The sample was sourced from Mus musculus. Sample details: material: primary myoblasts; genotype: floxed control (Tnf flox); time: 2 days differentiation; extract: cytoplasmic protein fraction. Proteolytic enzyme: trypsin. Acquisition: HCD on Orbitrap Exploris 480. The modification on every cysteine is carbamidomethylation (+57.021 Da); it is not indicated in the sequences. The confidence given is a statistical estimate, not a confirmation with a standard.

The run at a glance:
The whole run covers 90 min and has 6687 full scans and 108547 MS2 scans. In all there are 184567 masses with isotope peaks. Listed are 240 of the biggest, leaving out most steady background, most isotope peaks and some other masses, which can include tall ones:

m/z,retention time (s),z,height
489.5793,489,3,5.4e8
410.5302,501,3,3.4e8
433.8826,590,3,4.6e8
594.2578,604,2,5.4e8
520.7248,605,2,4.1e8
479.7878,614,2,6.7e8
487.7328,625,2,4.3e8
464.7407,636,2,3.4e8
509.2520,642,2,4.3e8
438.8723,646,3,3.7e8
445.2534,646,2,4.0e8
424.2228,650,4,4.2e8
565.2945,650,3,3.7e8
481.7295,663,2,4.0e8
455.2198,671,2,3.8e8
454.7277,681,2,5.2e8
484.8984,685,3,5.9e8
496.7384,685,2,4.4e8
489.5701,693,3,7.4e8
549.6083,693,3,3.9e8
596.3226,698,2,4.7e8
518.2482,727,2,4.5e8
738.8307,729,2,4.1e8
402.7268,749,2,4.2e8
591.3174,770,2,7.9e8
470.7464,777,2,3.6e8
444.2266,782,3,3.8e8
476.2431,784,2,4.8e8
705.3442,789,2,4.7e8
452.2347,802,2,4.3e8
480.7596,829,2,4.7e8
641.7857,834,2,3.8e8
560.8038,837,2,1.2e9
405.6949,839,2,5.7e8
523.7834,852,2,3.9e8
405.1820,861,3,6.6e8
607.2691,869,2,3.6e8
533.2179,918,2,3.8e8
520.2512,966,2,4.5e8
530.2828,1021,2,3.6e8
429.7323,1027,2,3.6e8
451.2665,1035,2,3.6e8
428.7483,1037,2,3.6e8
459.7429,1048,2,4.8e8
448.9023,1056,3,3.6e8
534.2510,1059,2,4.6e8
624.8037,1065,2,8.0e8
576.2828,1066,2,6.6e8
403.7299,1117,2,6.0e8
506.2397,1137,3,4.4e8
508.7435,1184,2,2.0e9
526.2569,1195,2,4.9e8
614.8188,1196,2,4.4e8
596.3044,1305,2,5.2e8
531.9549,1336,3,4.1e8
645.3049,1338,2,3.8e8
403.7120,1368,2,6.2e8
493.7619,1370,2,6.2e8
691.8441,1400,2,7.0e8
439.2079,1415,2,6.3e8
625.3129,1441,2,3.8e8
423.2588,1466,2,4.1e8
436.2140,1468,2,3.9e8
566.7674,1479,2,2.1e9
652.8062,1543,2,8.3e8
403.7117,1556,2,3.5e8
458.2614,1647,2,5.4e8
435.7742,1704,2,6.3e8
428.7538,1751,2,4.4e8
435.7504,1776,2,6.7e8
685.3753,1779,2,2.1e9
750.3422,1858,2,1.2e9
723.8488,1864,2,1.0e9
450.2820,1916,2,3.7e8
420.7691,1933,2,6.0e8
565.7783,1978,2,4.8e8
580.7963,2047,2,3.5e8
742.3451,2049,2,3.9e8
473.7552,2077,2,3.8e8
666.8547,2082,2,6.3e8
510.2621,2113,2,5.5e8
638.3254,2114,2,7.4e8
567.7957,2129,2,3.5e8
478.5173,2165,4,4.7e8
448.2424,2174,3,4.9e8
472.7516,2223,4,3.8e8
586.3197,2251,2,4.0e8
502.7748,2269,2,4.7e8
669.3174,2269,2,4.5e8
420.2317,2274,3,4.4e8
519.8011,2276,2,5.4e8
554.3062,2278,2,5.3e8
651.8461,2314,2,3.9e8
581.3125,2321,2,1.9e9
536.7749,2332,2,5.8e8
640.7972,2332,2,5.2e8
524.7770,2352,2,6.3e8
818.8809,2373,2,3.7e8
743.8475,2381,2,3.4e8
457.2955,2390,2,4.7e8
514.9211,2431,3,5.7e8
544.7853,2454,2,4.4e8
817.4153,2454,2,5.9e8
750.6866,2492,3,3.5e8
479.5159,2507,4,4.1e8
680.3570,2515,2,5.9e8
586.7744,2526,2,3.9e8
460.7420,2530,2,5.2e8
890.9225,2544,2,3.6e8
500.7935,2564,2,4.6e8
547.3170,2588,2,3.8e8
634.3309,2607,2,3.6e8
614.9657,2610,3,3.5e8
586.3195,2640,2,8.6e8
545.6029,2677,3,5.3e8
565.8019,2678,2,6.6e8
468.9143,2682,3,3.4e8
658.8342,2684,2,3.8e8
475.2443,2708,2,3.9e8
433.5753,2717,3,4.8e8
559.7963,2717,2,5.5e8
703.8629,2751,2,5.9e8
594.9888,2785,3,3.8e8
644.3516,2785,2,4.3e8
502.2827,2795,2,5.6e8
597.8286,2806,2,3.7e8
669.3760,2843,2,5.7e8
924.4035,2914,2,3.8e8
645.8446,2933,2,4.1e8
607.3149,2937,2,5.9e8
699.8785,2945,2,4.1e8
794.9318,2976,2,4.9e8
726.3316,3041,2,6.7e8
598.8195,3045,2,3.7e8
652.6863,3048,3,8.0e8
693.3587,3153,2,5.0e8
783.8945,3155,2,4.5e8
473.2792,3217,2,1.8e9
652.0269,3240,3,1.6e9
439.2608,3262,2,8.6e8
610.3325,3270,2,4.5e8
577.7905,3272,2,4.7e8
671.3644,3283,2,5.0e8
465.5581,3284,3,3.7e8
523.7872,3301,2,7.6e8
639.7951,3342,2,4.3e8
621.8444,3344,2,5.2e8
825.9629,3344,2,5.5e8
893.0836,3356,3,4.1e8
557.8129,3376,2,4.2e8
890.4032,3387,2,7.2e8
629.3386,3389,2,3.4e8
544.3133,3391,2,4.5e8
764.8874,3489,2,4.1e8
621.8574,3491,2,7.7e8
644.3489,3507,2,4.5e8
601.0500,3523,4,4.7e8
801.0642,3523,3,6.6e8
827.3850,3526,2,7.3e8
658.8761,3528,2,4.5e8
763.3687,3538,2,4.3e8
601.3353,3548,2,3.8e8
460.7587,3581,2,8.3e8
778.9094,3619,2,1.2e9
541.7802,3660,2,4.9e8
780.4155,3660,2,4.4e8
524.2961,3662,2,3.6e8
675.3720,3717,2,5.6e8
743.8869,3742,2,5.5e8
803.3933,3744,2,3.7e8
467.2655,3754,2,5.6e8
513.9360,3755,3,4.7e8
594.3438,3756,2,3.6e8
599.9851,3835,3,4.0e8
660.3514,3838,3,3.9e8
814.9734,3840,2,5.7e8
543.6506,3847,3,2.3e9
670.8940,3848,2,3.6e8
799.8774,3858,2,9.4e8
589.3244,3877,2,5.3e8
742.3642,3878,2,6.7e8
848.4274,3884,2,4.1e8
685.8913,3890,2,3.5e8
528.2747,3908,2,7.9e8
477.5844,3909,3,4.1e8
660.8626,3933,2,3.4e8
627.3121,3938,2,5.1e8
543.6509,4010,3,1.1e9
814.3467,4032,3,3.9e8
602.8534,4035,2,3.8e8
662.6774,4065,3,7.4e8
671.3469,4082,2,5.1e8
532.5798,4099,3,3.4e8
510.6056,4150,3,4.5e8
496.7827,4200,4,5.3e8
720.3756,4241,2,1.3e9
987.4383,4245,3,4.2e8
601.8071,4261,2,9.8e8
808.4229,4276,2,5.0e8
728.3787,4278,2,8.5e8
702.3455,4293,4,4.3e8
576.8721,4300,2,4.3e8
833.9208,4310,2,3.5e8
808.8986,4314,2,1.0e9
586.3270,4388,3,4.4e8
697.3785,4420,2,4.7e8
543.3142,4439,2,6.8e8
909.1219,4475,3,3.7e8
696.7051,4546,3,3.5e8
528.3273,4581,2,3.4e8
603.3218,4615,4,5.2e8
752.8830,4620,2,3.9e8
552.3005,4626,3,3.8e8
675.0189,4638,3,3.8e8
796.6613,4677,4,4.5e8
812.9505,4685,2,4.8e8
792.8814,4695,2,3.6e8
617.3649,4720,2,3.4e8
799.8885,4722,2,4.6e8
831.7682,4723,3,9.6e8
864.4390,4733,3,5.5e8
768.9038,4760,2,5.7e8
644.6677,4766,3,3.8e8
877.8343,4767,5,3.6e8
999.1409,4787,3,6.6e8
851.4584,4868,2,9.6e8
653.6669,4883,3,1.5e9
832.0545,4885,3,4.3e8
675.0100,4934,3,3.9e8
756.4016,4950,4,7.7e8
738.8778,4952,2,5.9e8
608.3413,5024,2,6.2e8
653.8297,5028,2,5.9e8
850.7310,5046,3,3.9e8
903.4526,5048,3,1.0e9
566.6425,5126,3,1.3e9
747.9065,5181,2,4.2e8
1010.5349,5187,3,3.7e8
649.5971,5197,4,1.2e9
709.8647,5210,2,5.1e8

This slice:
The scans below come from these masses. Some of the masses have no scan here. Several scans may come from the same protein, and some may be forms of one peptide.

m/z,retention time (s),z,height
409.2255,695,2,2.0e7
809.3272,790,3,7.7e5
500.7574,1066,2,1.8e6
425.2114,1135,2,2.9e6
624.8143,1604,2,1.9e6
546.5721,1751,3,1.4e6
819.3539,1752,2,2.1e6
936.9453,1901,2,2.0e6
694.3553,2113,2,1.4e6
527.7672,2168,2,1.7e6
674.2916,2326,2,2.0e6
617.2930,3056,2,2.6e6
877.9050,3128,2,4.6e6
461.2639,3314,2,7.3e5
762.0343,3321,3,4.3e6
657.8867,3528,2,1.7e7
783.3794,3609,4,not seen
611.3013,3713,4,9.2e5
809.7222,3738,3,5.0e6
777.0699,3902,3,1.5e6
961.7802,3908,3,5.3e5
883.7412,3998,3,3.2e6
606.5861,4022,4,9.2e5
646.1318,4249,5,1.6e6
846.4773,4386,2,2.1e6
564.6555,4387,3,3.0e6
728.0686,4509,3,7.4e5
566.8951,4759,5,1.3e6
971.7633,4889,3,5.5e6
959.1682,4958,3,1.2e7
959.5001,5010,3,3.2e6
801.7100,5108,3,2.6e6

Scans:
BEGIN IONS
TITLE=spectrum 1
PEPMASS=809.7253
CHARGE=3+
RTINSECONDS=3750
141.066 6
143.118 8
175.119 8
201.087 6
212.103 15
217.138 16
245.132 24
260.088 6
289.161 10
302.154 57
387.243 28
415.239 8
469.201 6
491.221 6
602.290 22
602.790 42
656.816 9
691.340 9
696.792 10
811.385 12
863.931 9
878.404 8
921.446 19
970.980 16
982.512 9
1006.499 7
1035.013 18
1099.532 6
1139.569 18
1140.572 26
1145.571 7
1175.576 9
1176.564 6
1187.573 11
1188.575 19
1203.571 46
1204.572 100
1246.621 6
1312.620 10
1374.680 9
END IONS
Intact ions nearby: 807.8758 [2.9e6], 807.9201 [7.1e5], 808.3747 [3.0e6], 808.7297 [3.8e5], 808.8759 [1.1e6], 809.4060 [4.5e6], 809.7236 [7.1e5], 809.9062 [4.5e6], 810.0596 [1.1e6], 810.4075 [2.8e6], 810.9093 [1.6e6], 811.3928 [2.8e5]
Hits:
* GTAEGAVDAMLVHGQDAITVSN[Deamidated]GGR (prob. 0.95)
Protein: ER membrane protein complex subunit 1 (Emc1, Q8C7X2)
Assigned peaks: [(141.066, "b2-H2O"), (175.119, "y1"), (212.103, "b3-H2O"), (260.088, "int. SN[Deamidated]G"), (289.161, "y3"), (415.239, "int. AMLV"), (469.201, "b6-H2O"), (491.221, "y5"), (656.816, "y13²⁺"), (691.340, "y7"), (863.931, "y17²⁺"), (921.446, "y18²⁺"), (970.980, "y19²⁺"), (1006.499, "y20²⁺"), (1035.013, "y21²⁺"), (1099.532, "y22²⁺"), (1175.576, "y12"), (1176.564, "y24-H2O²⁺"), (1312.620, "y13")]

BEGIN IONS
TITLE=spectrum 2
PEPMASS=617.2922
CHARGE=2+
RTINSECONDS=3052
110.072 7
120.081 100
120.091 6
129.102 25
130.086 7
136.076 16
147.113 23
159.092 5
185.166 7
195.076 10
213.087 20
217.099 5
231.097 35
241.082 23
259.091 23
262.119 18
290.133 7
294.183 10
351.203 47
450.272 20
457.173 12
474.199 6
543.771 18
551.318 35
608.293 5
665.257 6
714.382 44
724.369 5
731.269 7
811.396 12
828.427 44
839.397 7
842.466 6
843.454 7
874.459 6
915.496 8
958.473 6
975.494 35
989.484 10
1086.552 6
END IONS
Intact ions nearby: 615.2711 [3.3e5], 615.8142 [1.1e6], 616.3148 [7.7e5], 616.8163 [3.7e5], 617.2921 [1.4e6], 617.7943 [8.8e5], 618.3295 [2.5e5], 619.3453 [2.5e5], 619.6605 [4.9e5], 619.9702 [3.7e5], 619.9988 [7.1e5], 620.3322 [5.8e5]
Hits:
* EEFNYTVGFK (prob. 0.99)
Protein: Amyloid beta A4 precursor protein-binding family B member 1-interacting protein (Apbb1ip, Q8R5A3)
Assigned peaks: [(120.081, "F immonium"), (129.102, "y1-H2O"), (130.086, "y1-NH3"), (136.076, "Y immonium"), (147.113, "y1"), (231.097, "a2"), (241.082, "b2-H2O"), (259.091, "b2"), (262.119, "int. FN"), (294.183, "y2"), (351.203, "y3"), (450.272, "y4"), (543.771, "y9-H2O²⁺"), (551.318, "y5"), (608.293, "prec-H2O²⁺"), (665.257, "b5-H2O"), (714.382, "y6"), (811.396, "y7-NH3"), (828.427, "y7"), (958.473, "y8-NH3"), (975.494, "y8")]

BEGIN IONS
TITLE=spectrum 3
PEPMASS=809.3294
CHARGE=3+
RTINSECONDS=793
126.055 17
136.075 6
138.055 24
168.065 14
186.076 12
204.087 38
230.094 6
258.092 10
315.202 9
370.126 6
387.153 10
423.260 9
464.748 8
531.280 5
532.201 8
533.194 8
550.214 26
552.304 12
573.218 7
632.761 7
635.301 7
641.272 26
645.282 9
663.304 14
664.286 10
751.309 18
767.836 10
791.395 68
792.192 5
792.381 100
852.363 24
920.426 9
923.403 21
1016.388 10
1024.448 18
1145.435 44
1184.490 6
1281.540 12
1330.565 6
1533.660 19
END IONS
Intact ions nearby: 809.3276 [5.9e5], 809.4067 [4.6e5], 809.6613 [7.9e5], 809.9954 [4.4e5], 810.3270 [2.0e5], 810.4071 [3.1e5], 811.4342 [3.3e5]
Hits:
* CASCEHGTLEPCTATSNTNCR (prob. 0.90)
Protein: Tumor necrosis factor receptor superfamily member 6 (Fas, P25446)
Assigned peaks: [(573.218, "b10²⁺"), (632.761, "y11-NH3²⁺"), (641.272, "y11²⁺"), (664.286, "y5"), (751.309, "y6"), (852.363, "y7"), (923.403, "y8"), (1016.388, "b9"), (1024.448, "y9"), (1145.435, "b10"), (1184.490, "y10"), (1281.540, "y11")]

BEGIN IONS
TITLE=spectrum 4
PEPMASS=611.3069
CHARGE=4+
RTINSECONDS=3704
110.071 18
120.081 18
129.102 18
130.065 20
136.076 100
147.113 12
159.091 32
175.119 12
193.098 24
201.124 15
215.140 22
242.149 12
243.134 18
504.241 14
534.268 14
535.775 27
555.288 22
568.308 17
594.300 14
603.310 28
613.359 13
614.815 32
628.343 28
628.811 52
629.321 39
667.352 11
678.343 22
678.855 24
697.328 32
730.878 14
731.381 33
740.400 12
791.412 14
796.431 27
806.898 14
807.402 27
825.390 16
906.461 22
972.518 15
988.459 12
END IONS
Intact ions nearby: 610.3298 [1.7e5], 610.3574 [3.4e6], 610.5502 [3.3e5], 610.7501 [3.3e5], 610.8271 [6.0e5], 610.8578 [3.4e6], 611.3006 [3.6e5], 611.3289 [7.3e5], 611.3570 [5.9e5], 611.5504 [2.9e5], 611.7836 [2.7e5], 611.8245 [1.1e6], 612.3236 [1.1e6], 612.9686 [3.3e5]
Hits:
* GPVHLVHSENWVVYQYWNSK (prob. 0.90)
Protein: ER membrane protein complex subunit 1 (Emc1, Q8C7X2)
Assigned peaks: [(110.071, "H immonium"), (129.102, "y1-H2O"), (136.076, "Y immonium"), (147.113, "y1"), (159.091, "W immonium"), (534.268, "y4"), (535.775, "b10²⁺"), (628.811, "b11²⁺"), (678.343, "b12²⁺"), (697.328, "y5"), (825.390, "y6"), (988.459, "y7")]

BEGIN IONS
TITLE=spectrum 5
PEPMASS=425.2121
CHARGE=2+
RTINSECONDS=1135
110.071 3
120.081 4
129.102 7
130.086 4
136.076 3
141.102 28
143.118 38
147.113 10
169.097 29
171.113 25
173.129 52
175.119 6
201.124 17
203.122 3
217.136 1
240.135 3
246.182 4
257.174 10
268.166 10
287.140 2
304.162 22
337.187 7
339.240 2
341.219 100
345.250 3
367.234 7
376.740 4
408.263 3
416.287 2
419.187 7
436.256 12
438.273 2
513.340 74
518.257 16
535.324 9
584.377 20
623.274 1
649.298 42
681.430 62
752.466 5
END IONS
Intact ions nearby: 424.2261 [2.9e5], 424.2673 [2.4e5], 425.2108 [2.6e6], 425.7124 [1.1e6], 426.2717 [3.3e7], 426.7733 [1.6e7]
Hits:
* SLMVDER (prob. 0.99)
Protein: Amyloid beta A4 precursor protein-binding family B member 1-interacting protein (Apbb1ip, Q8R5A3)
Assigned peaks: [(173.129, "a2"), (175.119, "y1"), (201.124, "b2"), (304.162, "y2"), (419.187, "y3"), (518.257, "y4"), (649.298, "y5")]

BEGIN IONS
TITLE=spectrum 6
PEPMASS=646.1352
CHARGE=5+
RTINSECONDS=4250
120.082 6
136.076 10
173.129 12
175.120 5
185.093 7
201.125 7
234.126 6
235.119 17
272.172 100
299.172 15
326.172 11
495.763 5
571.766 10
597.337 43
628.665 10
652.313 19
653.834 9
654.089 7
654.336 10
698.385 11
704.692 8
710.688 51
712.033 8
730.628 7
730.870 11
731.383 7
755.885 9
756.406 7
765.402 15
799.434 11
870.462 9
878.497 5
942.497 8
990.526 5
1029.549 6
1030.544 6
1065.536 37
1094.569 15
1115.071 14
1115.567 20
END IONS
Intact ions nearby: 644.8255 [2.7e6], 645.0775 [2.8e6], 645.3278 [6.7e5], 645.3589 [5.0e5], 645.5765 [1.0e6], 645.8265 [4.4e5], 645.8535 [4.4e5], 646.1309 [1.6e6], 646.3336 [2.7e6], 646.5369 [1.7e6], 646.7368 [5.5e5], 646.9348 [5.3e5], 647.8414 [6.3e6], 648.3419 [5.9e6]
Hits:
* PHSPVHSEAEAVLRPLYMDVQATTPLDPR (prob. 0.90)
Protein: Cysteine desulfurase (Nfs1, Q9Z1J3)
Assigned peaks: [(136.076, "Y immonium"), (175.120, "y1"), (185.093, "int. SP"), (235.119, "b2"), (272.172, "y2"), (299.172, "y5²⁺"), (326.172, "int. PLD"), (571.766, "b11²⁺"), (597.337, "y5"), (628.665, "b17³⁺"), (698.385, "y6"), (710.688, "b19³⁺"), (799.434, "y7"), (870.462, "y8"), (942.497, "b17²⁺"), (1065.536, "b19²⁺"), (1115.071, "b20²⁺"), (1115.567, "b20²⁺ M+1")]

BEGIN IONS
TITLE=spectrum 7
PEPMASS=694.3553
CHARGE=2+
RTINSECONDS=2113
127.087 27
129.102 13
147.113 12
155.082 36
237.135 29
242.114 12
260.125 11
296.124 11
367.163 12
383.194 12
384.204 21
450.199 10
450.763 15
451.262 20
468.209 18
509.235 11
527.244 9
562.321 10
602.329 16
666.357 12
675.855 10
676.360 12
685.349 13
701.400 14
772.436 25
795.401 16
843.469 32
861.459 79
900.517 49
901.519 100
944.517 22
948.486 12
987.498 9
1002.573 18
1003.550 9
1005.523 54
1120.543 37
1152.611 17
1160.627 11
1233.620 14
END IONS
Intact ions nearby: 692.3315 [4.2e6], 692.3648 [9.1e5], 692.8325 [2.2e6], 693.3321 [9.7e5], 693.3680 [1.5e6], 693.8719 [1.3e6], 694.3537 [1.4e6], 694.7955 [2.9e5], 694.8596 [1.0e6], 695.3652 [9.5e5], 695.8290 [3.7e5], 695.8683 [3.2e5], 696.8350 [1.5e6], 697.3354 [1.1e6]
Hits:
* GPLDGSPYAQVQR (prob. 0.90)
Protein: Tensin-2 (Tns2, Q8CGB6)
Assigned peaks: [(127.087, "a2"), (155.082, "b2"), (242.114, "int. GSP"), (383.194, "b4"), (509.235, "b6-H2O"), (527.244, "b6"), (685.349, "prec-H2O²⁺"), (861.459, "y7"), (948.486, "y8"), (987.498, "y9-H2O"), (1005.523, "y9"), (1120.543, "y10"), (1233.620, "y11")]

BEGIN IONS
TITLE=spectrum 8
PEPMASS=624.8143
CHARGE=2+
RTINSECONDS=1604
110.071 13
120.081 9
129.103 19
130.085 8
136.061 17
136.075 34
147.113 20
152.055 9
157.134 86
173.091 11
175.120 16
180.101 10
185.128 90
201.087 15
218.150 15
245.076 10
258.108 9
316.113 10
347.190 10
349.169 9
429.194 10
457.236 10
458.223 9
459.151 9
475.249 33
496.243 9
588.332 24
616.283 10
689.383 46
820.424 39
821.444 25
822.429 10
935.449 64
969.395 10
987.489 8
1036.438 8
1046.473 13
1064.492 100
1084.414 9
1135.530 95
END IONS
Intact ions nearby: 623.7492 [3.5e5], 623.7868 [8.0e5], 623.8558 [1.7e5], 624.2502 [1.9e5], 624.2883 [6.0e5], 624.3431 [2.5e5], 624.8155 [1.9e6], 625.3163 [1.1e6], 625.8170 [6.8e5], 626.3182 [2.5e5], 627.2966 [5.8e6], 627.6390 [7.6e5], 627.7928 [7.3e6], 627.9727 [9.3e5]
Hits:
* IAEDMTIQEAK (prob. 0.99)
Protein: Tumor necrosis factor receptor superfamily member 6 (Fas, P25446)
Assigned peaks: [(129.103, "y1-H2O"), (130.085, "y1-NH3"), (147.113, "y1"), (157.134, "a2"), (173.091, "int. AE-CO"), (185.128, "b2"), (201.087, "int. AE"), (218.150, "y2"), (245.076, "int. ED"), (258.108, "int. QE"), (316.113, "int. AED"), (347.190, "y3"), (429.194, "b4"), (457.236, "y4-H2O"), (458.223, "y4-NH3"), (475.249, "y4"), (588.332, "y5"), (689.383, "y6"), (820.424, "y7"), (935.449, "y8"), (1046.473, "y9-H2O"), (1064.492, "y9"), (1135.530, "y10")]

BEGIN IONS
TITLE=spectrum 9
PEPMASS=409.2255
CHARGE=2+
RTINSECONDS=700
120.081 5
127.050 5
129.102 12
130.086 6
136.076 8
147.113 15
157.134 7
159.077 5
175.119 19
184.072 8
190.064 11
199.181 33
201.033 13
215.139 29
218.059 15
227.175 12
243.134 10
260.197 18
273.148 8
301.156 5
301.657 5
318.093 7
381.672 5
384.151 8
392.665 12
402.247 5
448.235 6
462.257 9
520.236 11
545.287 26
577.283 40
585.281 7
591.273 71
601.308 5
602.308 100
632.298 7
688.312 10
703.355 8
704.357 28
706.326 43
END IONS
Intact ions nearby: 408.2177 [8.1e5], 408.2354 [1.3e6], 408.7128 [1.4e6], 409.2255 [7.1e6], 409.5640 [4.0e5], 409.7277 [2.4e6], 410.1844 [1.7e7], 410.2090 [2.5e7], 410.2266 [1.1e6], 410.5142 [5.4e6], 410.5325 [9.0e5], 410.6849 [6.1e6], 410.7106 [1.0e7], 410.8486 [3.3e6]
Hits:
* ILATEDR (prob. 0.95)
Protein: Ras-related protein Rab-9A (Rab9a, Q9R0M6)
Assigned peaks: [(175.119, "y1"), (199.181, "a2"), (227.175, "b2"), (520.236, "y4"), (591.273, "y5"), (704.357, "y6")]

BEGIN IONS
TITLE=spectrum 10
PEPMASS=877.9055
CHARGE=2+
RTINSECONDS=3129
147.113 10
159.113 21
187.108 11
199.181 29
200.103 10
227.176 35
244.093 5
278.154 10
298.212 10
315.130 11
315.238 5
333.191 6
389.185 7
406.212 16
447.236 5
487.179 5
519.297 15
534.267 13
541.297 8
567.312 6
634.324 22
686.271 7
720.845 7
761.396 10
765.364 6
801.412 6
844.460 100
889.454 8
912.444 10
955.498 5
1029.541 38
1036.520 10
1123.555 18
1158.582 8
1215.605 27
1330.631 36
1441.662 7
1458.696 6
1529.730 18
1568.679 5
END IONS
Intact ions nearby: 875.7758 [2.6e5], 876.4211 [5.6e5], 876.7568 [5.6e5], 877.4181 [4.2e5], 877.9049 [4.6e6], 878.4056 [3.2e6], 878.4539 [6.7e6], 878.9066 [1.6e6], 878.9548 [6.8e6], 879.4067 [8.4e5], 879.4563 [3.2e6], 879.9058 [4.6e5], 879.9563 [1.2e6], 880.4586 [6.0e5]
Hits:
* SVDDSQSFQNLSNWK (prob. 0.99)
Protein: Ras-related protein Rab-9A (Rab9a, Q9R0M6)
Assigned peaks: [(147.113, "y1"), (159.113, "a2"), (187.108, "b2"), (333.191, "y2"), (447.236, "y3"), (534.267, "y4"), (761.396, "y6"), (889.454, "y7"), (1036.520, "y8"), (1123.555, "y9")]

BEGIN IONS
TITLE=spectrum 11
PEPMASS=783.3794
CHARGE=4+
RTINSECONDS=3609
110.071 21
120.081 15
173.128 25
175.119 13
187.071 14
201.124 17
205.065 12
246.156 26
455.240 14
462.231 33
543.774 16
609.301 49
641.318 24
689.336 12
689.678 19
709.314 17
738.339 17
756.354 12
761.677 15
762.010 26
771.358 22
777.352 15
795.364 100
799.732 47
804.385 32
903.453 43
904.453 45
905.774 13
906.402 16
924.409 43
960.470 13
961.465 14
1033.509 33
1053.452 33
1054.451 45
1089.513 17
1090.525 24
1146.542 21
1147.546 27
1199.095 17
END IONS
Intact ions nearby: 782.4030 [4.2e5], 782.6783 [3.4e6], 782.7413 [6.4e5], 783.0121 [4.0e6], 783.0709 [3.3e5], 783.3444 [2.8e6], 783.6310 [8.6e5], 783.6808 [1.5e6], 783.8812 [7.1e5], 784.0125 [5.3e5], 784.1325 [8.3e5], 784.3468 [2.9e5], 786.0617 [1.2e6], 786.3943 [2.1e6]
Hits:
* SLSEGPYPYAPELGKPAN[Deamidated]GDFGYRPAGYR (prob. 0.50)
Protein: Tensin-2 (Tns2, Q8CGB6), if the peptide is right
Assigned peaks: [(120.081, "F immonium"), (173.128, "a2"), (175.119, "y1"), (201.124, "b2"), (543.774, "y9²⁺"), (689.336, "y19³⁺"), (771.358, "y14²⁺"), (799.732, "y22³⁺"), (1033.509, "y19²⁺"), (1199.095, "y22²⁺")]

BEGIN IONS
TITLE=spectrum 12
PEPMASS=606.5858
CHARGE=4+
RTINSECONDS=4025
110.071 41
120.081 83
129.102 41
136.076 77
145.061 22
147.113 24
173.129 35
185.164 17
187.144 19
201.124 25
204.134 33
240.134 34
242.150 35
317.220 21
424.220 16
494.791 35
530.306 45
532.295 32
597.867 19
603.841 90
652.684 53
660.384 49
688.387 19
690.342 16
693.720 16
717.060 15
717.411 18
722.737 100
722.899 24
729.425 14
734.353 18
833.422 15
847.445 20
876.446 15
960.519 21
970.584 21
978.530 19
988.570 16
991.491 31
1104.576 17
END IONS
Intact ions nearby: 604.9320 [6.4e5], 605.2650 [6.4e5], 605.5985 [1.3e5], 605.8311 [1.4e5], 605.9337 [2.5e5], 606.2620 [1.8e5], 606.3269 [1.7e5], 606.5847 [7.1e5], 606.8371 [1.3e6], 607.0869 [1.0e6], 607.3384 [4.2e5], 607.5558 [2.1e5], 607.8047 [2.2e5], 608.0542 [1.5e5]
Hits:
* GSLPIHEEQLLFAGQHIHVLGK (prob. 0.99)
Protein: PAS domain-containing serine/threonine-protein kinase (Pask, Q8CEE6)
Assigned peaks: [(110.071, "H immonium"), (120.081, "F immonium"), (129.102, "y1-H2O"), (145.061, "b2"), (147.113, "y1"), (173.129, "int. SL-CO"), (201.124, "int. SL"), (204.134, "y2"), (240.134, "b3-H2O"), (242.150, "int. QL"), (317.220, "y3"), (494.791, "y9²⁺"), (530.306, "y10²⁺"), (603.841, "y11²⁺"), (652.684, "y17³⁺"), (660.384, "y12²⁺"), (722.737, "y19³⁺"), (734.353, "int. PIHEEQ"), (978.530, "y17²⁺"), (988.570, "y9"), (991.491, "b9"), (1104.576, "b10")]

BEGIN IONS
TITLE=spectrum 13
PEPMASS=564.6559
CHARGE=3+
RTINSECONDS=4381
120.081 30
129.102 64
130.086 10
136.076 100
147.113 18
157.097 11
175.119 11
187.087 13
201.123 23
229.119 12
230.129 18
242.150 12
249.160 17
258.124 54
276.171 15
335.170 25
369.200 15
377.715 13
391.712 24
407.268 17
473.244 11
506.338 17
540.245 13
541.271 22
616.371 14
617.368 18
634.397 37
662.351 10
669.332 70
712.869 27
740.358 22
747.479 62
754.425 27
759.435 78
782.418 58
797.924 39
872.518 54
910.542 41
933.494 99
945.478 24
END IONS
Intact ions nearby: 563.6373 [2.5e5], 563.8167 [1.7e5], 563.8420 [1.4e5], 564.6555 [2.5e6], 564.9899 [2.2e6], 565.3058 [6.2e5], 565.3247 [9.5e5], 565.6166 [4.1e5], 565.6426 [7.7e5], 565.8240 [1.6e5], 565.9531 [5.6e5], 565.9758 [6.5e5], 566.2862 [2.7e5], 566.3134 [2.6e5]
Hits:
* GTRPEQLYIQVFLK (prob. 0.99)
Protein: ER membrane protein complex subunit 1 (Emc1, Q8C7X2)
Assigned peaks: [(120.081, "F immonium"), (129.102, "y1-H2O"), (130.086, "y1-NH3"), (136.076, "Y immonium"), (147.113, "y1"), (242.150, "int. QL"), (335.170, "b6²⁺"), (391.712, "b7²⁺"), (407.268, "y3"), (473.244, "b8²⁺"), (506.338, "y4"), (541.271, "b5"), (617.368, "y5-NH3"), (634.397, "y5"), (669.332, "b6"), (747.479, "y6"), (754.425, "a7"), (782.418, "b7"), (910.542, "y7"), (945.478, "b8")]

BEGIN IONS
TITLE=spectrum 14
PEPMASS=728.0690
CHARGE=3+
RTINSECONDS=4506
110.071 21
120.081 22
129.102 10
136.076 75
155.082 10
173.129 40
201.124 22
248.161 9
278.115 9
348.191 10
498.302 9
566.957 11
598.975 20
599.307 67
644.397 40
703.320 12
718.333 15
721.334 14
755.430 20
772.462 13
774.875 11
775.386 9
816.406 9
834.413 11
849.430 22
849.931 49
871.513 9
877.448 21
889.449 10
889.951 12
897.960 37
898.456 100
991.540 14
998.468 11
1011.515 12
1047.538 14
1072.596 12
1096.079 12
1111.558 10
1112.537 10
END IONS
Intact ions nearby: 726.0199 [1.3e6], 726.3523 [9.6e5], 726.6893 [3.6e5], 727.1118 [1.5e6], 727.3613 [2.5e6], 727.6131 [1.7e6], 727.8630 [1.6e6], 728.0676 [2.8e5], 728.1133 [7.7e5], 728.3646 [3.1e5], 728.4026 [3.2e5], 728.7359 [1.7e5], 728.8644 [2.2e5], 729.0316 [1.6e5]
Hits:
* SLFLDNHALVNSVQPTSVLK (prob. 0.90)
Protein: F-box/LRR-repeat protein 8 (Fbxl8, Q8CIG9)
Assigned peaks: [(110.071, "H immonium"), (120.081, "F immonium"), (129.102, "y1-H2O"), (173.129, "a2"), (201.124, "b2"), (348.191, "b3"), (644.397, "y6"), (755.430, "y7-NH3"), (772.462, "y7"), (871.513, "y8"), (898.456, "b8"), (991.540, "y18²⁺"), (1011.515, "b9"), (1072.596, "y10")]

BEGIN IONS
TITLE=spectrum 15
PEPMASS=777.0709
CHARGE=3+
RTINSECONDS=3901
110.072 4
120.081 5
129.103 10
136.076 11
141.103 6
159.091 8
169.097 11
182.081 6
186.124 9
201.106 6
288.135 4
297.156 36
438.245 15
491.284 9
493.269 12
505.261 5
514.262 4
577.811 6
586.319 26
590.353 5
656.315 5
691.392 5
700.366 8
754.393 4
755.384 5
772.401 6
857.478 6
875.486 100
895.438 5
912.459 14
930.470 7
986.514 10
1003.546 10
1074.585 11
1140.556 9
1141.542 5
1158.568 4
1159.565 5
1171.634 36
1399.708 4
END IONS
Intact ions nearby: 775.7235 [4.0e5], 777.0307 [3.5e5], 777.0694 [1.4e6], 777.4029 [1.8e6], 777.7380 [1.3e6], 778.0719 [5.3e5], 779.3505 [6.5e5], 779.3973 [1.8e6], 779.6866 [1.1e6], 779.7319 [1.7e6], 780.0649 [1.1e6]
Hits:
* WTNLGTVGTPMPAQPSTVSSGLK (prob. 0.90)
Protein: Amyloid beta A4 precursor protein-binding family B member 1-interacting protein (Apbb1ip, Q8R5A3)
Assigned peaks: [(129.103, "y1-H2O"), (141.103, "int. PA-CO"), (159.091, "W immonium"), (169.097, "int. PA"), (288.135, "b2"), (297.156, "int. PAQ"), (438.245, "y9²⁺"), (491.284, "y5"), (493.269, "y10-H2O²⁺"), (577.811, "y12-NH3²⁺"), (586.319, "y12²⁺"), (590.353, "y6"), (700.366, "y14²⁺"), (754.393, "b7-H2O"), (772.401, "b7"), (857.478, "y9-H2O"), (875.486, "y9"), (912.459, "b9-H2O"), (930.470, "b9"), (986.514, "y10-NH3"), (1003.546, "y10"), (1074.585, "y11"), (1140.556, "b11-H2O"), (1141.542, "b11-NH3"), (1158.568, "b11"), (1159.565, "b11 M+1"), (1171.634, "y12")]

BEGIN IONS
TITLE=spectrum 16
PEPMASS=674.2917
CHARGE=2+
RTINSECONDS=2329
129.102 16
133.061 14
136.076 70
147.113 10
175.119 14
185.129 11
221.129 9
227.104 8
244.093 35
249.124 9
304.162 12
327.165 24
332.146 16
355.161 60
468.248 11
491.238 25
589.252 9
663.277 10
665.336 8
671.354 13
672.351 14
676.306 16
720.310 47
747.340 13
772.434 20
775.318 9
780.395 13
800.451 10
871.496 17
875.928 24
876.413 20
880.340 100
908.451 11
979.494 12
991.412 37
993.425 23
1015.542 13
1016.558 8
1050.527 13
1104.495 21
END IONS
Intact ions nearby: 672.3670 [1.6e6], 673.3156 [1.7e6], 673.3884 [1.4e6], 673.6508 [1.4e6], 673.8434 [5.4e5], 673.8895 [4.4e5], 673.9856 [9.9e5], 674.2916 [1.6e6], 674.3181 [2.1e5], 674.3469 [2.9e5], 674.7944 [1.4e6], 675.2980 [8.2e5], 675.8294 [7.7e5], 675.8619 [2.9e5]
Hits:
* DQLDEAWADER (prob. 0.90)
Protein: Tensin-2 (Tns2, Q8CGB6)
Assigned peaks: [(175.119, "y1"), (244.093, "b2"), (304.162, "y2"), (676.306, "y5"), (747.340, "y6"), (991.412, "y8"), (1104.495, "y9")]

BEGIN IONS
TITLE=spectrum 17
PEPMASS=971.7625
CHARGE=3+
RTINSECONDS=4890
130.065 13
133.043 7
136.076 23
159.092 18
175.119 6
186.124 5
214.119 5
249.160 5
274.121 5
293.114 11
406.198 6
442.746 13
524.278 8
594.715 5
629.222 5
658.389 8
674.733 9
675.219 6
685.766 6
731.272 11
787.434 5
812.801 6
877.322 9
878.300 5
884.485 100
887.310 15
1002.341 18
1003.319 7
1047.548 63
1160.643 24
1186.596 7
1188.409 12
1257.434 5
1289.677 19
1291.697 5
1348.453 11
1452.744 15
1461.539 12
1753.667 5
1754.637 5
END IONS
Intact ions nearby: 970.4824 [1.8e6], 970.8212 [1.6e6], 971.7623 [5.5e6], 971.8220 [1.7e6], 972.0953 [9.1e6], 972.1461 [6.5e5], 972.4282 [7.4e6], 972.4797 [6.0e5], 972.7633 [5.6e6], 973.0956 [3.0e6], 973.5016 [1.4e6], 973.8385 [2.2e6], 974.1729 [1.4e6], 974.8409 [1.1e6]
Hits:
* THCDCNVDWCLYEIYPELQIER (prob. 0.99)
Protein: Amyloid beta A4 precursor protein-binding family B member 1-interacting protein (Apbb1ip, Q8R5A3)
Assigned peaks: [(133.043, "C(cam) immonium"), (136.076, "Y immonium"), (159.092, "W immonium"), (175.119, "y1"), (186.124, "int. NV-CO"), (214.119, "int. NV"), (274.121, "int. CL"), (293.114, "int. YE"), (406.198, "int. LYE"), (442.746, "y7²⁺"), (524.278, "y8²⁺"), (594.715, "b9²⁺"), (658.389, "y5"), (674.733, "b10²⁺"), (731.272, "b11²⁺"), (787.434, "y6"), (812.801, "b12²⁺"), (877.322, "b13²⁺"), (884.485, "y7"), (887.310, "b7"), (1002.341, "b8"), (1047.548, "y8"), (1160.643, "y9"), (1289.677, "y10"), (1348.453, "b10"), (1452.744, "y11"), (1461.539, "b11")]

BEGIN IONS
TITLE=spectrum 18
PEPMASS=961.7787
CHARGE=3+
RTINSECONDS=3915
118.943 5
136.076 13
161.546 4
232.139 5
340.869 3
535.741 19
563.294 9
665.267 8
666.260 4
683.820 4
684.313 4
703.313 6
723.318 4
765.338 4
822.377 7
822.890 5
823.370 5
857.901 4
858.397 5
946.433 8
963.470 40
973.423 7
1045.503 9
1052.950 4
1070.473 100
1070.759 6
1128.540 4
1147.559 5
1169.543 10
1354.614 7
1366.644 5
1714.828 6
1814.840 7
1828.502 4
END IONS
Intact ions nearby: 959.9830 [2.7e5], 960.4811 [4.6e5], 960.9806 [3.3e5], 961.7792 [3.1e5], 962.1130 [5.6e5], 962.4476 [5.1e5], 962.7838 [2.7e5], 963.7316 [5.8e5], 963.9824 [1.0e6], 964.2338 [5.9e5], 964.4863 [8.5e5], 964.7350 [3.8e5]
Hits:
* YGHSGYPALVTYGYGGAVPSYCPAYGR (prob. 0.90)
Protein: Tensin-2 (Tns2, Q8CGB6)
Assigned peaks: [(136.076, "Y immonium"), (232.139, "y2"), (535.741, "y9²⁺"), (563.294, "y5"), (665.267, "b6"), (683.820, "b13²⁺"), (723.318, "y6"), (822.377, "b16²⁺"), (857.901, "b17²⁺"), (858.397, "b17²⁺ M+1"), (946.433, "b9"), (973.423, "y8"), (1045.503, "b10"), (1070.473, "y9"), (1128.540, "b11-H2O"), (1169.543, "y10"), (1354.614, "y13"), (1366.644, "b13")]

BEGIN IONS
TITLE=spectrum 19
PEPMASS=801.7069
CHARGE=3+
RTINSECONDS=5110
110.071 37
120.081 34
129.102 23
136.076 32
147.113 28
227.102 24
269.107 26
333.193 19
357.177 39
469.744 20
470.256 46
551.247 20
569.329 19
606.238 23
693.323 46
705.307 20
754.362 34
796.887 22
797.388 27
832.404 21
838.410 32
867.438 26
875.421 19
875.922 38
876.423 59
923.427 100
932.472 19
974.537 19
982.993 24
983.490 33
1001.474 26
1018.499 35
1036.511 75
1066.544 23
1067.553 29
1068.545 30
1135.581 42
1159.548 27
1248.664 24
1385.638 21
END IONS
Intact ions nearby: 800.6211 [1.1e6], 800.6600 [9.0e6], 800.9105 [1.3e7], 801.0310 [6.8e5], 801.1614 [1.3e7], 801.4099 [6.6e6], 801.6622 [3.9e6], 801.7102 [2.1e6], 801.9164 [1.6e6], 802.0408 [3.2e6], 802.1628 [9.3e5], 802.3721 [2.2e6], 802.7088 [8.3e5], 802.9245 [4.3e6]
Hits:
* VDFEDVIAEPEGTYSFDGVWK (prob. 0.90)
Protein: Caveolin-3 (Cav3, P51637)
Assigned peaks: [(120.081, "F immonium"), (129.102, "y1-H2O"), (136.076, "Y immonium"), (147.113, "y1"), (333.193, "y2"), (606.238, "b5"), (693.323, "y12²⁺"), (705.307, "b6"), (838.410, "y7"), (1001.474, "y8"), (1159.548, "y10"), (1385.638, "y12")]

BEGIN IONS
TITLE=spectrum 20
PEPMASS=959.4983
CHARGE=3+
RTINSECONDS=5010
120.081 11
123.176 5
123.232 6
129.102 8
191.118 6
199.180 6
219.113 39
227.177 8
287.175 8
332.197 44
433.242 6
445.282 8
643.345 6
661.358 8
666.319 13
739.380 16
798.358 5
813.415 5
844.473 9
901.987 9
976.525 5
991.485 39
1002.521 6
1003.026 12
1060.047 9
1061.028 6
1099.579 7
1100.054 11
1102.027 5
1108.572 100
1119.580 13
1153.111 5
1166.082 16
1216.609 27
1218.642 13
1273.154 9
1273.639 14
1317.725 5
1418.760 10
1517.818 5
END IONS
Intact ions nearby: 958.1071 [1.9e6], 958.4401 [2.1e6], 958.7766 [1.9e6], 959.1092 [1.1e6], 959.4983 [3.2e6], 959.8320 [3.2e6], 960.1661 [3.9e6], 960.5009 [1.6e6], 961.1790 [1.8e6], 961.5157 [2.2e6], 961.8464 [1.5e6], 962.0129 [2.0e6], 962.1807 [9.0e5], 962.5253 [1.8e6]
Hits:
* FAILTDPN[Deamidated]SNDGLVTVVKPIDFETNR (prob. 0.65)
* FAILTDPNSN[Deamidated]DGLVTVVKPIDFETNR (prob. 0.30)
Same sequence; the site is what is uncertain.
Protein: Cadherin-2 (Cdh2, P15116)
Assigned peaks for the leading candidate: [(120.081, "F immonium"), (191.118, "a2"), (199.180, "int. IL-CO"), (219.113, "b2"), (227.177, "int. IL"), (332.197, "b3"), (445.282, "b4"), (643.345, "b6-H2O"), (661.358, "b6"), (666.319, "y5"), (844.473, "y15²⁺"), (901.987, "y16²⁺"), (991.485, "y8"), (1002.521, "y18²⁺"), (1003.026, "y18²⁺ M+1"), (1060.047, "y19²⁺"), (1099.579, "y20-H2O²⁺"), (1100.054, "y20-NH3²⁺"), (1108.572, "y20²⁺"), (1119.580, "y9"), (1166.082, "y21²⁺"), (1216.609, "y22²⁺"), (1218.642, "y10"), (1273.154, "y23²⁺"), (1317.725, "y11"), (1418.760, "y12"), (1517.818, "y13")]

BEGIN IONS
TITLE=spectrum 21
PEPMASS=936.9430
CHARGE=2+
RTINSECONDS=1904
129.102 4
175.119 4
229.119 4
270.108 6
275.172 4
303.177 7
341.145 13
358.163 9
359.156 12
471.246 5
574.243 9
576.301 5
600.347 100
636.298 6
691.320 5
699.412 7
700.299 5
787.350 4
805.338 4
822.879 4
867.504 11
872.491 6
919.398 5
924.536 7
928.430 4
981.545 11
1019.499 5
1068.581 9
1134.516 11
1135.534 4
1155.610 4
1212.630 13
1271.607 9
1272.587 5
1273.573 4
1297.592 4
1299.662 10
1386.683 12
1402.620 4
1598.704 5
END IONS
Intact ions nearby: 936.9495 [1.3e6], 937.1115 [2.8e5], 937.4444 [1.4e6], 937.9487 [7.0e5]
Hits:
* IDEIMHDSIQDTAEQK (prob. 0.90)
Protein: Tumor necrosis factor receptor superfamily member 6 (Fas, P25446)
Assigned peaks: [(129.102, "y1-H2O"), (229.119, "b2"), (275.172, "y2"), (358.163, "b3"), (471.246, "b4"), (576.301, "y5"), (636.298, "y11²⁺"), (691.320, "y6"), (822.879, "y14²⁺"), (928.430, "prec-NH3²⁺"), (1019.499, "y9"), (1134.516, "y10"), (1271.607, "y11"), (1297.592, "b11"), (1402.620, "y12"), (1598.704, "b14")]

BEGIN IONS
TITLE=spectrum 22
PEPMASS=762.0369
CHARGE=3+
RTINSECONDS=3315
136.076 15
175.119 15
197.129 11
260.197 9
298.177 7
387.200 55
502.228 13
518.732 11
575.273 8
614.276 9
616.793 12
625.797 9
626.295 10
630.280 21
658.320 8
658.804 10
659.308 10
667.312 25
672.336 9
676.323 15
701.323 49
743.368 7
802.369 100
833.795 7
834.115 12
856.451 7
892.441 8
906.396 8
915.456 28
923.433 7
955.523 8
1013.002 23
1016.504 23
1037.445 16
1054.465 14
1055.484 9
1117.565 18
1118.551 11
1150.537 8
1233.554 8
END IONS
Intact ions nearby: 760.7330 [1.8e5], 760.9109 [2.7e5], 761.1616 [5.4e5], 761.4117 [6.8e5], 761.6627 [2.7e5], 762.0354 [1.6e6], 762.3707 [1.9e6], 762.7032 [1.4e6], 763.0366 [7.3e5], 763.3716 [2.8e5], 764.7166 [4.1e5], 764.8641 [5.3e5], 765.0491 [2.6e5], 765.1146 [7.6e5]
Hits:
* QEEGLHAGTMLTTLTAQDPDR (prob. 0.99)
Protein: Cadherin-2 (Cdh2, P15116)
Assigned peaks: [(175.119, "y1"), (387.200, "y3"), (502.228, "y4"), (518.732, "b10-H2O²⁺"), (575.273, "b11-H2O²⁺"), (625.797, "b12-H2O²⁺"), (626.295, "b12-NH3²⁺"), (630.280, "y5"), (672.336, "y12-H2O²⁺"), (676.323, "b13-H2O²⁺"), (701.323, "y6"), (802.369, "y7"), (906.396, "b9-NH3"), (915.456, "y8"), (923.433, "b9"), (1016.504, "y9"), (1037.445, "b10-NH3"), (1054.465, "b10"), (1055.484, "b20²⁺"), (1117.565, "y10"), (1150.537, "b11-NH3")]

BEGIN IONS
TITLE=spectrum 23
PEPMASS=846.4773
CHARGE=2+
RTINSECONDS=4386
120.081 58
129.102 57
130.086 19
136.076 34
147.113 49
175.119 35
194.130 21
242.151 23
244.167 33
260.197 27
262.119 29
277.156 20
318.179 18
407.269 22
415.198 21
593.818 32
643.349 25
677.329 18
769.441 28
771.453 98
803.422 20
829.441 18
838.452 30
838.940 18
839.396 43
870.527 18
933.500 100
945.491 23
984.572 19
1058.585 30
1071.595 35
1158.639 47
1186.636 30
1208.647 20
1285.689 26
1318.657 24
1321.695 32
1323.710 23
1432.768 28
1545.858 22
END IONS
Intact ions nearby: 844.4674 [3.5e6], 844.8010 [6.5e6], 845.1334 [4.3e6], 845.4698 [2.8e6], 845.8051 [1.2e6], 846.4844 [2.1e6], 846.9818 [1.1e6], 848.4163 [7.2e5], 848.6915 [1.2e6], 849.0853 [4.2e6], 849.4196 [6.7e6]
The same neutral mass as scan 13, in a different charge state and at about the same time. Recurring here: that scan's b8, y1 and y3.
Hits:
* GTRPEQLYIQVFLK (prob. 0.90)
Protein: ER membrane protein complex subunit 1 (Emc1, Q8C7X2)
Assigned peaks: [(120.081, "F immonium"), (129.102, "y1-H2O"), (130.086, "y1-NH3"), (136.076, "Y immonium"), (147.113, "y1"), (260.197, "y2"), (407.269, "y3"), (593.818, "b10²⁺"), (643.349, "b11²⁺"), (945.491, "b8"), (1058.585, "b9"), (1158.639, "a10"), (1186.636, "b10"), (1285.689, "b11"), (1432.768, "b12"), (1545.858, "b13")]

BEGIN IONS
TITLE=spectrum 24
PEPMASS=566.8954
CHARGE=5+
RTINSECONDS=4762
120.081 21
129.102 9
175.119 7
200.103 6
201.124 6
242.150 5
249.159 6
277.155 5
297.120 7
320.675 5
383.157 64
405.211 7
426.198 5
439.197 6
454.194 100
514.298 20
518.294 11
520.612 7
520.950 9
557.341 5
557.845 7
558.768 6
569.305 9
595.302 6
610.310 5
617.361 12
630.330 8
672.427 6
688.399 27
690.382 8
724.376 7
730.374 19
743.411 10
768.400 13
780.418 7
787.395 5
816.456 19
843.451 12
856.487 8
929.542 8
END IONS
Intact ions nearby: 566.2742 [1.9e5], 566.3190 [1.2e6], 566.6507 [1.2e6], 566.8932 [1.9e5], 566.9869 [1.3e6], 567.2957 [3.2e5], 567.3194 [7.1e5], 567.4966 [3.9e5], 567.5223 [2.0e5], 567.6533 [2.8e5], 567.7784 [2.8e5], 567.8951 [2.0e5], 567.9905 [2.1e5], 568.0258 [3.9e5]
Hits:
* GEKPLFDAGQDILGAVHAVCGAAHQLR (prob. 0.60)
Protein: F-box/LRR-repeat protein 8 (Fbxl8, Q8CIG9), if the peptide is right
Assigned peaks: [(120.081, "F immonium"), (175.119, "y1"), (520.612, "y15³⁺"), (520.950, "y15³⁺ M+1"), (610.310, "y11²⁺"), (780.418, "y15²⁺"), (787.395, "b7")]

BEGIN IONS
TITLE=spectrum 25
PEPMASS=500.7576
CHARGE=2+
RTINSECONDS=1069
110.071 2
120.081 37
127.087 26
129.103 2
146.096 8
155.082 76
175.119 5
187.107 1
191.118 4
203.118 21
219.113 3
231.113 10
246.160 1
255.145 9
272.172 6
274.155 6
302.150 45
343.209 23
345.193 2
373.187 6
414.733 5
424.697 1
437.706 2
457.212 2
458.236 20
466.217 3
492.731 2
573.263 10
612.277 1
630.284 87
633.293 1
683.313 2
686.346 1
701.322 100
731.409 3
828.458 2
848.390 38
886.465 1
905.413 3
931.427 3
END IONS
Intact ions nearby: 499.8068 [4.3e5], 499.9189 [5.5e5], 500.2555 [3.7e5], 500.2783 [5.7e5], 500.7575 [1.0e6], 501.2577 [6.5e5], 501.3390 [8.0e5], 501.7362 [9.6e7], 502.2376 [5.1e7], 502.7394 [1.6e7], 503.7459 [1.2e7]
Hits:
* GDPSEQLVR (prob. 0.90)
Protein: Tensin-2 (Tns2, Q8CGB6)
Assigned peaks: [(175.119, "y1"), (414.733, "y7²⁺"), (731.409, "y6"), (828.458, "y7")]

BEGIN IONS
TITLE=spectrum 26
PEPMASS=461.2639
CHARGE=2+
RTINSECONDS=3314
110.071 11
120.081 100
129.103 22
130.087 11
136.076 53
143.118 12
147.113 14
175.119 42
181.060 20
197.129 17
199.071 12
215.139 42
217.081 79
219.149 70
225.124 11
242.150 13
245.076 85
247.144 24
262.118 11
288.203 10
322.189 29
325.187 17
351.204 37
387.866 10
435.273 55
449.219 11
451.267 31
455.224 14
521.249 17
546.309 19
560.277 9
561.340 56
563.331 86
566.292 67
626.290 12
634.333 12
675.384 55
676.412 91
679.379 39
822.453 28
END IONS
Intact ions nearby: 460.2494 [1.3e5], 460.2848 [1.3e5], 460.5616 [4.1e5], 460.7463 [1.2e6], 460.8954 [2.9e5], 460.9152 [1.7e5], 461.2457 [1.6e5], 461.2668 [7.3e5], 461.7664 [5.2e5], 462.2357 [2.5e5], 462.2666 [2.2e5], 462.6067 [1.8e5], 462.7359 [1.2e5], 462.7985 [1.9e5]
Hits:
* VFNPIFGK (prob. 0.99)
Protein: ER membrane protein complex subunit 1 (Emc1, Q8C7X2)
Assigned peaks: [(120.081, "F immonium"), (129.103, "y1-H2O"), (130.087, "y1-NH3"), (147.113, "y1"), (219.149, "a2"), (247.144, "b2"), (325.187, "int. NPI"), (351.204, "y3"), (561.340, "y5"), (675.384, "y6"), (822.453, "y7")]

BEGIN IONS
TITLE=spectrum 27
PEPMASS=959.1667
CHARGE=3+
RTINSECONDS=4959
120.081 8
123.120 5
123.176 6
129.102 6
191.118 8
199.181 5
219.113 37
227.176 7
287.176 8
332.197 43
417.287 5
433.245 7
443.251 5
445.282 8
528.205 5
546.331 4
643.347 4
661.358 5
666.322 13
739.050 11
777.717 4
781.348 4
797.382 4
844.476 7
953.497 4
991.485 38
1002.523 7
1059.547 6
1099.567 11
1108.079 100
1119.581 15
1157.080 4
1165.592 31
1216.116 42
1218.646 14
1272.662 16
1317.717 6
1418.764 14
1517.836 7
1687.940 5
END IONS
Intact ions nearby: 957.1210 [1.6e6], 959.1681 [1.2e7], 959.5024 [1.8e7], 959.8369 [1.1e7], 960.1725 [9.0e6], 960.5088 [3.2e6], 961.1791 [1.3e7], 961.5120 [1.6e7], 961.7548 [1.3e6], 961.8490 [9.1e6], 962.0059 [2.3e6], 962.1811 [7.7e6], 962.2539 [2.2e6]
Hits:
* FAILTDPNSNDGLVTVVKPIDFETNR (prob. 0.99)
Protein: Cadherin-2 (Cdh2, P15116)
Assigned peaks: [(120.081, "F immonium"), (191.118, "a2"), (199.181, "int. IL-CO"), (219.113, "b2"), (227.176, "int. IL"), (332.197, "b3"), (417.287, "a4"), (443.251, "int. ILTD"), (445.282, "b4"), (528.205, "int. PNSND"), (546.331, "b5"), (643.347, "b6-H2O"), (661.358, "b6"), (666.322, "y5"), (781.348, "y6"), (844.476, "y15²⁺"), (953.497, "prec-NH3³⁺"), (991.485, "y8"), (1002.523, "y18²⁺"), (1059.547, "y19²⁺"), (1099.567, "y20-NH3²⁺"), (1108.079, "y20²⁺"), (1119.581, "y9"), (1157.080, "y21-NH3²⁺"), (1165.592, "y21²⁺"), (1216.116, "y22²⁺"), (1218.646, "y10"), (1272.662, "y23²⁺"), (1317.717, "y11"), (1418.764, "y12"), (1517.836, "y13"), (1687.940, "y15")]

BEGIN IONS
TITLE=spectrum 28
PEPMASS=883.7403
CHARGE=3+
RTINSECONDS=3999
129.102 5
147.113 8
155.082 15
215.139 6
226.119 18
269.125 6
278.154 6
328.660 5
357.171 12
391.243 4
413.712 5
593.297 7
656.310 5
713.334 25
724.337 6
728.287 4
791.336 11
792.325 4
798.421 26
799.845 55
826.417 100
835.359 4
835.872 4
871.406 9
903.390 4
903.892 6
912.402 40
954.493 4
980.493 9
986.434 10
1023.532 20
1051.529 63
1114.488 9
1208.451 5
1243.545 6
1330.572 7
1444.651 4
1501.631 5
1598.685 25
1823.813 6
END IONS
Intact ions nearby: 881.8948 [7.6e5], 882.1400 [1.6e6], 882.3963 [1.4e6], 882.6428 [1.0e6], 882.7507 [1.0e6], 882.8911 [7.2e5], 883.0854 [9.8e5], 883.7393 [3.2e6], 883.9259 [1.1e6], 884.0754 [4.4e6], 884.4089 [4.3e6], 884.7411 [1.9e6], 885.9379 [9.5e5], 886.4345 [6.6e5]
Hits:
* RQENQGLPGAPGNSEQDFMSDLMK (prob. 0.99)
Protein: Amyloid beta A4 precursor protein-binding family B member 1-interacting protein (Apbb1ip, Q8R5A3)
Assigned peaks: [(129.102, "y1-H2O"), (147.113, "y1"), (155.082, "int. PG"), (226.119, "int. PGA"), (269.125, "int. PGN"), (278.154, "y2"), (328.660, "b5²⁺"), (357.171, "b6²⁺"), (413.712, "b7²⁺"), (593.297, "y5"), (656.310, "b5"), (713.334, "b6"), (724.337, "y6"), (791.336, "y14-NH3²⁺"), (798.421, "a7"), (799.845, "y14²⁺"), (826.417, "b7"), (835.359, "y15²⁺"), (871.406, "y7"), (903.390, "y17-H2O²⁺"), (903.892, "y17-NH3²⁺"), (912.402, "y17²⁺"), (980.493, "b9"), (986.434, "y8"), (1023.532, "a10"), (1051.529, "b10"), (1114.488, "y9"), (1243.545, "y10"), (1330.572, "y11"), (1501.631, "y13"), (1598.685, "y14")]

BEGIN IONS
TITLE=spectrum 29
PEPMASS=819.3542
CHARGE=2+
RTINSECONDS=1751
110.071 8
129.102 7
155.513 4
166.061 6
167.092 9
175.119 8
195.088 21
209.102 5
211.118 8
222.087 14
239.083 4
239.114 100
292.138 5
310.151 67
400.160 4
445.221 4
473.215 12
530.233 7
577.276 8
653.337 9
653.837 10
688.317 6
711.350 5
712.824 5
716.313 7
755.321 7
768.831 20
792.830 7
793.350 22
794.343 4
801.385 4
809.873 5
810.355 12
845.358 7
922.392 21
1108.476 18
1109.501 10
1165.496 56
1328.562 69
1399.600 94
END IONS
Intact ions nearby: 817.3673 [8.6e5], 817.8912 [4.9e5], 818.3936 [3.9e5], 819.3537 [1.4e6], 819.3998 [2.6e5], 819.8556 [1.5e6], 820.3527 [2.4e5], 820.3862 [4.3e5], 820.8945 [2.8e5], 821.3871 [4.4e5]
Hits:
* THAYGWESEAAMER (prob. 0.99)
Protein: Cysteine desulfurase (Nfs1, Q9Z1J3)
Assigned peaks: [(110.071, "H immonium"), (175.119, "y1"), (209.102, "int. HA"), (211.118, "a2"), (239.114, "b2"), (292.138, "b3-H2O"), (310.151, "b3"), (445.221, "a4"), (473.215, "b4"), (530.233, "b5"), (577.276, "y5"), (688.317, "y6-H2O"), (716.313, "b6"), (768.831, "y13²⁺"), (793.350, "y7"), (810.355, "prec-H2O²⁺"), (845.358, "b7"), (922.392, "y8"), (1108.476, "y9"), (1165.496, "y10"), (1328.562, "y11"), (1399.600, "y12")]

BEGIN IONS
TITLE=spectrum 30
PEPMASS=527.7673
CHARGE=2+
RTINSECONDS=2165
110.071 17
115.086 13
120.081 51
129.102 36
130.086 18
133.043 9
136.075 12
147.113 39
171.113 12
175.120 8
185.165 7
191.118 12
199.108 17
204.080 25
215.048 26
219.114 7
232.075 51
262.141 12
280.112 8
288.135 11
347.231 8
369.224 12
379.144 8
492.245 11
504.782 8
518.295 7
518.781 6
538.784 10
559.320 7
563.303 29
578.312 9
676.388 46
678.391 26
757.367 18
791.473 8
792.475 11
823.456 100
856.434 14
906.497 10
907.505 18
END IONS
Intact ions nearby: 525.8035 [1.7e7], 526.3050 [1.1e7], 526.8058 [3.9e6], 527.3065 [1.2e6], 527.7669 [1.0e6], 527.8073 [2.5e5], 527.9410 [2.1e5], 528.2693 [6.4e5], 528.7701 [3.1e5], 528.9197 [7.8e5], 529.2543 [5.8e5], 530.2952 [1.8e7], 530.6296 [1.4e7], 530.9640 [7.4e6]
Hits:
* ACFLSETVK (prob. 0.99)
Protein: L-2-hydroxyglutarate dehydrogenase, mitochondrial (L2hgdh, Q91YP0)
Assigned peaks: [(120.081, "F immonium"), (129.102, "y1-H2O"), (130.086, "y1-NH3"), (133.043, "C(cam) immonium"), (147.113, "y1"), (204.080, "a2"), (232.075, "b2"), (347.231, "y3"), (379.144, "b3"), (492.245, "y8²⁺"), (563.303, "y5"), (676.388, "y6"), (823.456, "y7")]

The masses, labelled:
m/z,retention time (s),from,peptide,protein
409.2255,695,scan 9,ILATEDR,Rab9a
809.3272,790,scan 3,CASCEHGTLEPCTATSNTNCR,Fas
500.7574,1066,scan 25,GDPSEQLVR,Tns2
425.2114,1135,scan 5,SLMVDER,Apbb1ip
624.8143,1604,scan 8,IAEDMTIQEAK,Fas
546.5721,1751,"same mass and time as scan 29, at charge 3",THAYGWESEAAMER,Nfs1
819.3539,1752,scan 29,THAYGWESEAAMER,Nfs1
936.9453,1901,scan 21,IDEIMHDSIQDTAEQK,Fas
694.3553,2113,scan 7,GPLDGSPYAQVQR,Tns2
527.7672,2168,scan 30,ACFLSETVK,L2hgdh
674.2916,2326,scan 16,DQLDEAWADER,Tns2
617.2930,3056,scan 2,EEFNYTVGFK,Apbb1ip
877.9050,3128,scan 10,SVDDSQSFQNLSNWK,Rab9a
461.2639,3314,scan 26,VFNPIFGK,Emc1
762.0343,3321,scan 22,QEEGLHAGTMLTTLTAQDPDR,Cdh2
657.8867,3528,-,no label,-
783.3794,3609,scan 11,SLSEGPYPYAPELGKPAN[Deamidated]GDFGYRPAGYR (uncertain),"Tns2, if the peptide is right"
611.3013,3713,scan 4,GPVHLVHSENWVVYQYWNSK,Emc1
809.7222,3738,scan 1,GTAEGAVDAMLVHGQDAITVSN[Deamidated]GGR,Emc1
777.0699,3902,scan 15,WTNLGTVGTPMPAQPSTVSSGLK,Apbb1ip
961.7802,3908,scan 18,YGHSGYPALVTYGYGGAVPSYCPAYGR,Tns2
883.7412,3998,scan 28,RQENQGLPGAPGNSEQDFMSDLMK,Apbb1ip
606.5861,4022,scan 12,GSLPIHEEQLLFAGQHIHVLGK,Pask
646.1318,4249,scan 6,PHSPVHSEAEAVLRPLYMDVQATTPLDPR,Nfs1
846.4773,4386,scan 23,GTRPEQLYIQVFLK,Emc1
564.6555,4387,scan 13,GTRPEQLYIQVFLK,Emc1
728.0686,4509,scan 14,SLFLDNHALVNSVQPTSVLK,Fbxl8
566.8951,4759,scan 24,GEKPLFDAGQDILGAVHAVCGAAHQLR (uncertain),"Fbxl8, if the peptide is right"
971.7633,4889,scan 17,THCDCNVDWCLYEIYPELQIER,Apbb1ip
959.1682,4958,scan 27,FAILTDPNSNDGLVTVVKPIDFETNR,Cdh2
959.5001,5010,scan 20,FAILTDPN[Deamidated]SNDGLVTVVKPIDFETNR (site uncertain),Cdh2
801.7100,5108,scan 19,VDFEDVIAEPEGTYSFDGVWK,Cav3

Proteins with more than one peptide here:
- Scans 1, 4, 13, 23 and 26: 4 peptides of ER membrane protein complex subunit 1 (Emc1, Q8C7X2). These scans cover residues 82-106, 400-413, 607-614 and 784-803 of its 997 residues.
- Scans 2, 5, 15, 17 and 28: 5 peptides of Amyloid beta A4 precursor protein-binding family B member 1-interacting protein (Apbb1ip, Q8R5A3). These scans cover residues 41-50, 194-200, 214-235, 443-465 and 637-660 of its 670 residues.
- Scans 3, 8 and 21: 3 peptides of Tumor necrosis factor receptor superfamily member 6 (Fas, P25446). These scans cover residues 142-162, 228-238 and 251-266 of its 327 residues.
- Scans 6 and 29: 2 peptides of Cysteine desulfurase (Nfs1, Q9Z1J3). These scans cover residues 46-74 and 94-107 of its 459 residues.
- Scans 7, 16, 18 and 25: 4 peptides of Tensin-2 (Tns2, Q8CGB6). These scans cover residues 401-411, 476-488, 778-804 and 1183-1191 of its 1400 residues. Scan 11 may belong here too.
- Scans 9 and 10: 2 peptides of Ras-related protein Rab-9A (Rab9a, Q9R0M6). These scans cover residues 88-102 and 172-178 of its 201 residues.
- Scans 20, 22 and 27: 2 peptides of Cadherin-2 (Cdh2, P15116). These scans cover residues 431-456 and 506-526 of its 906 residues.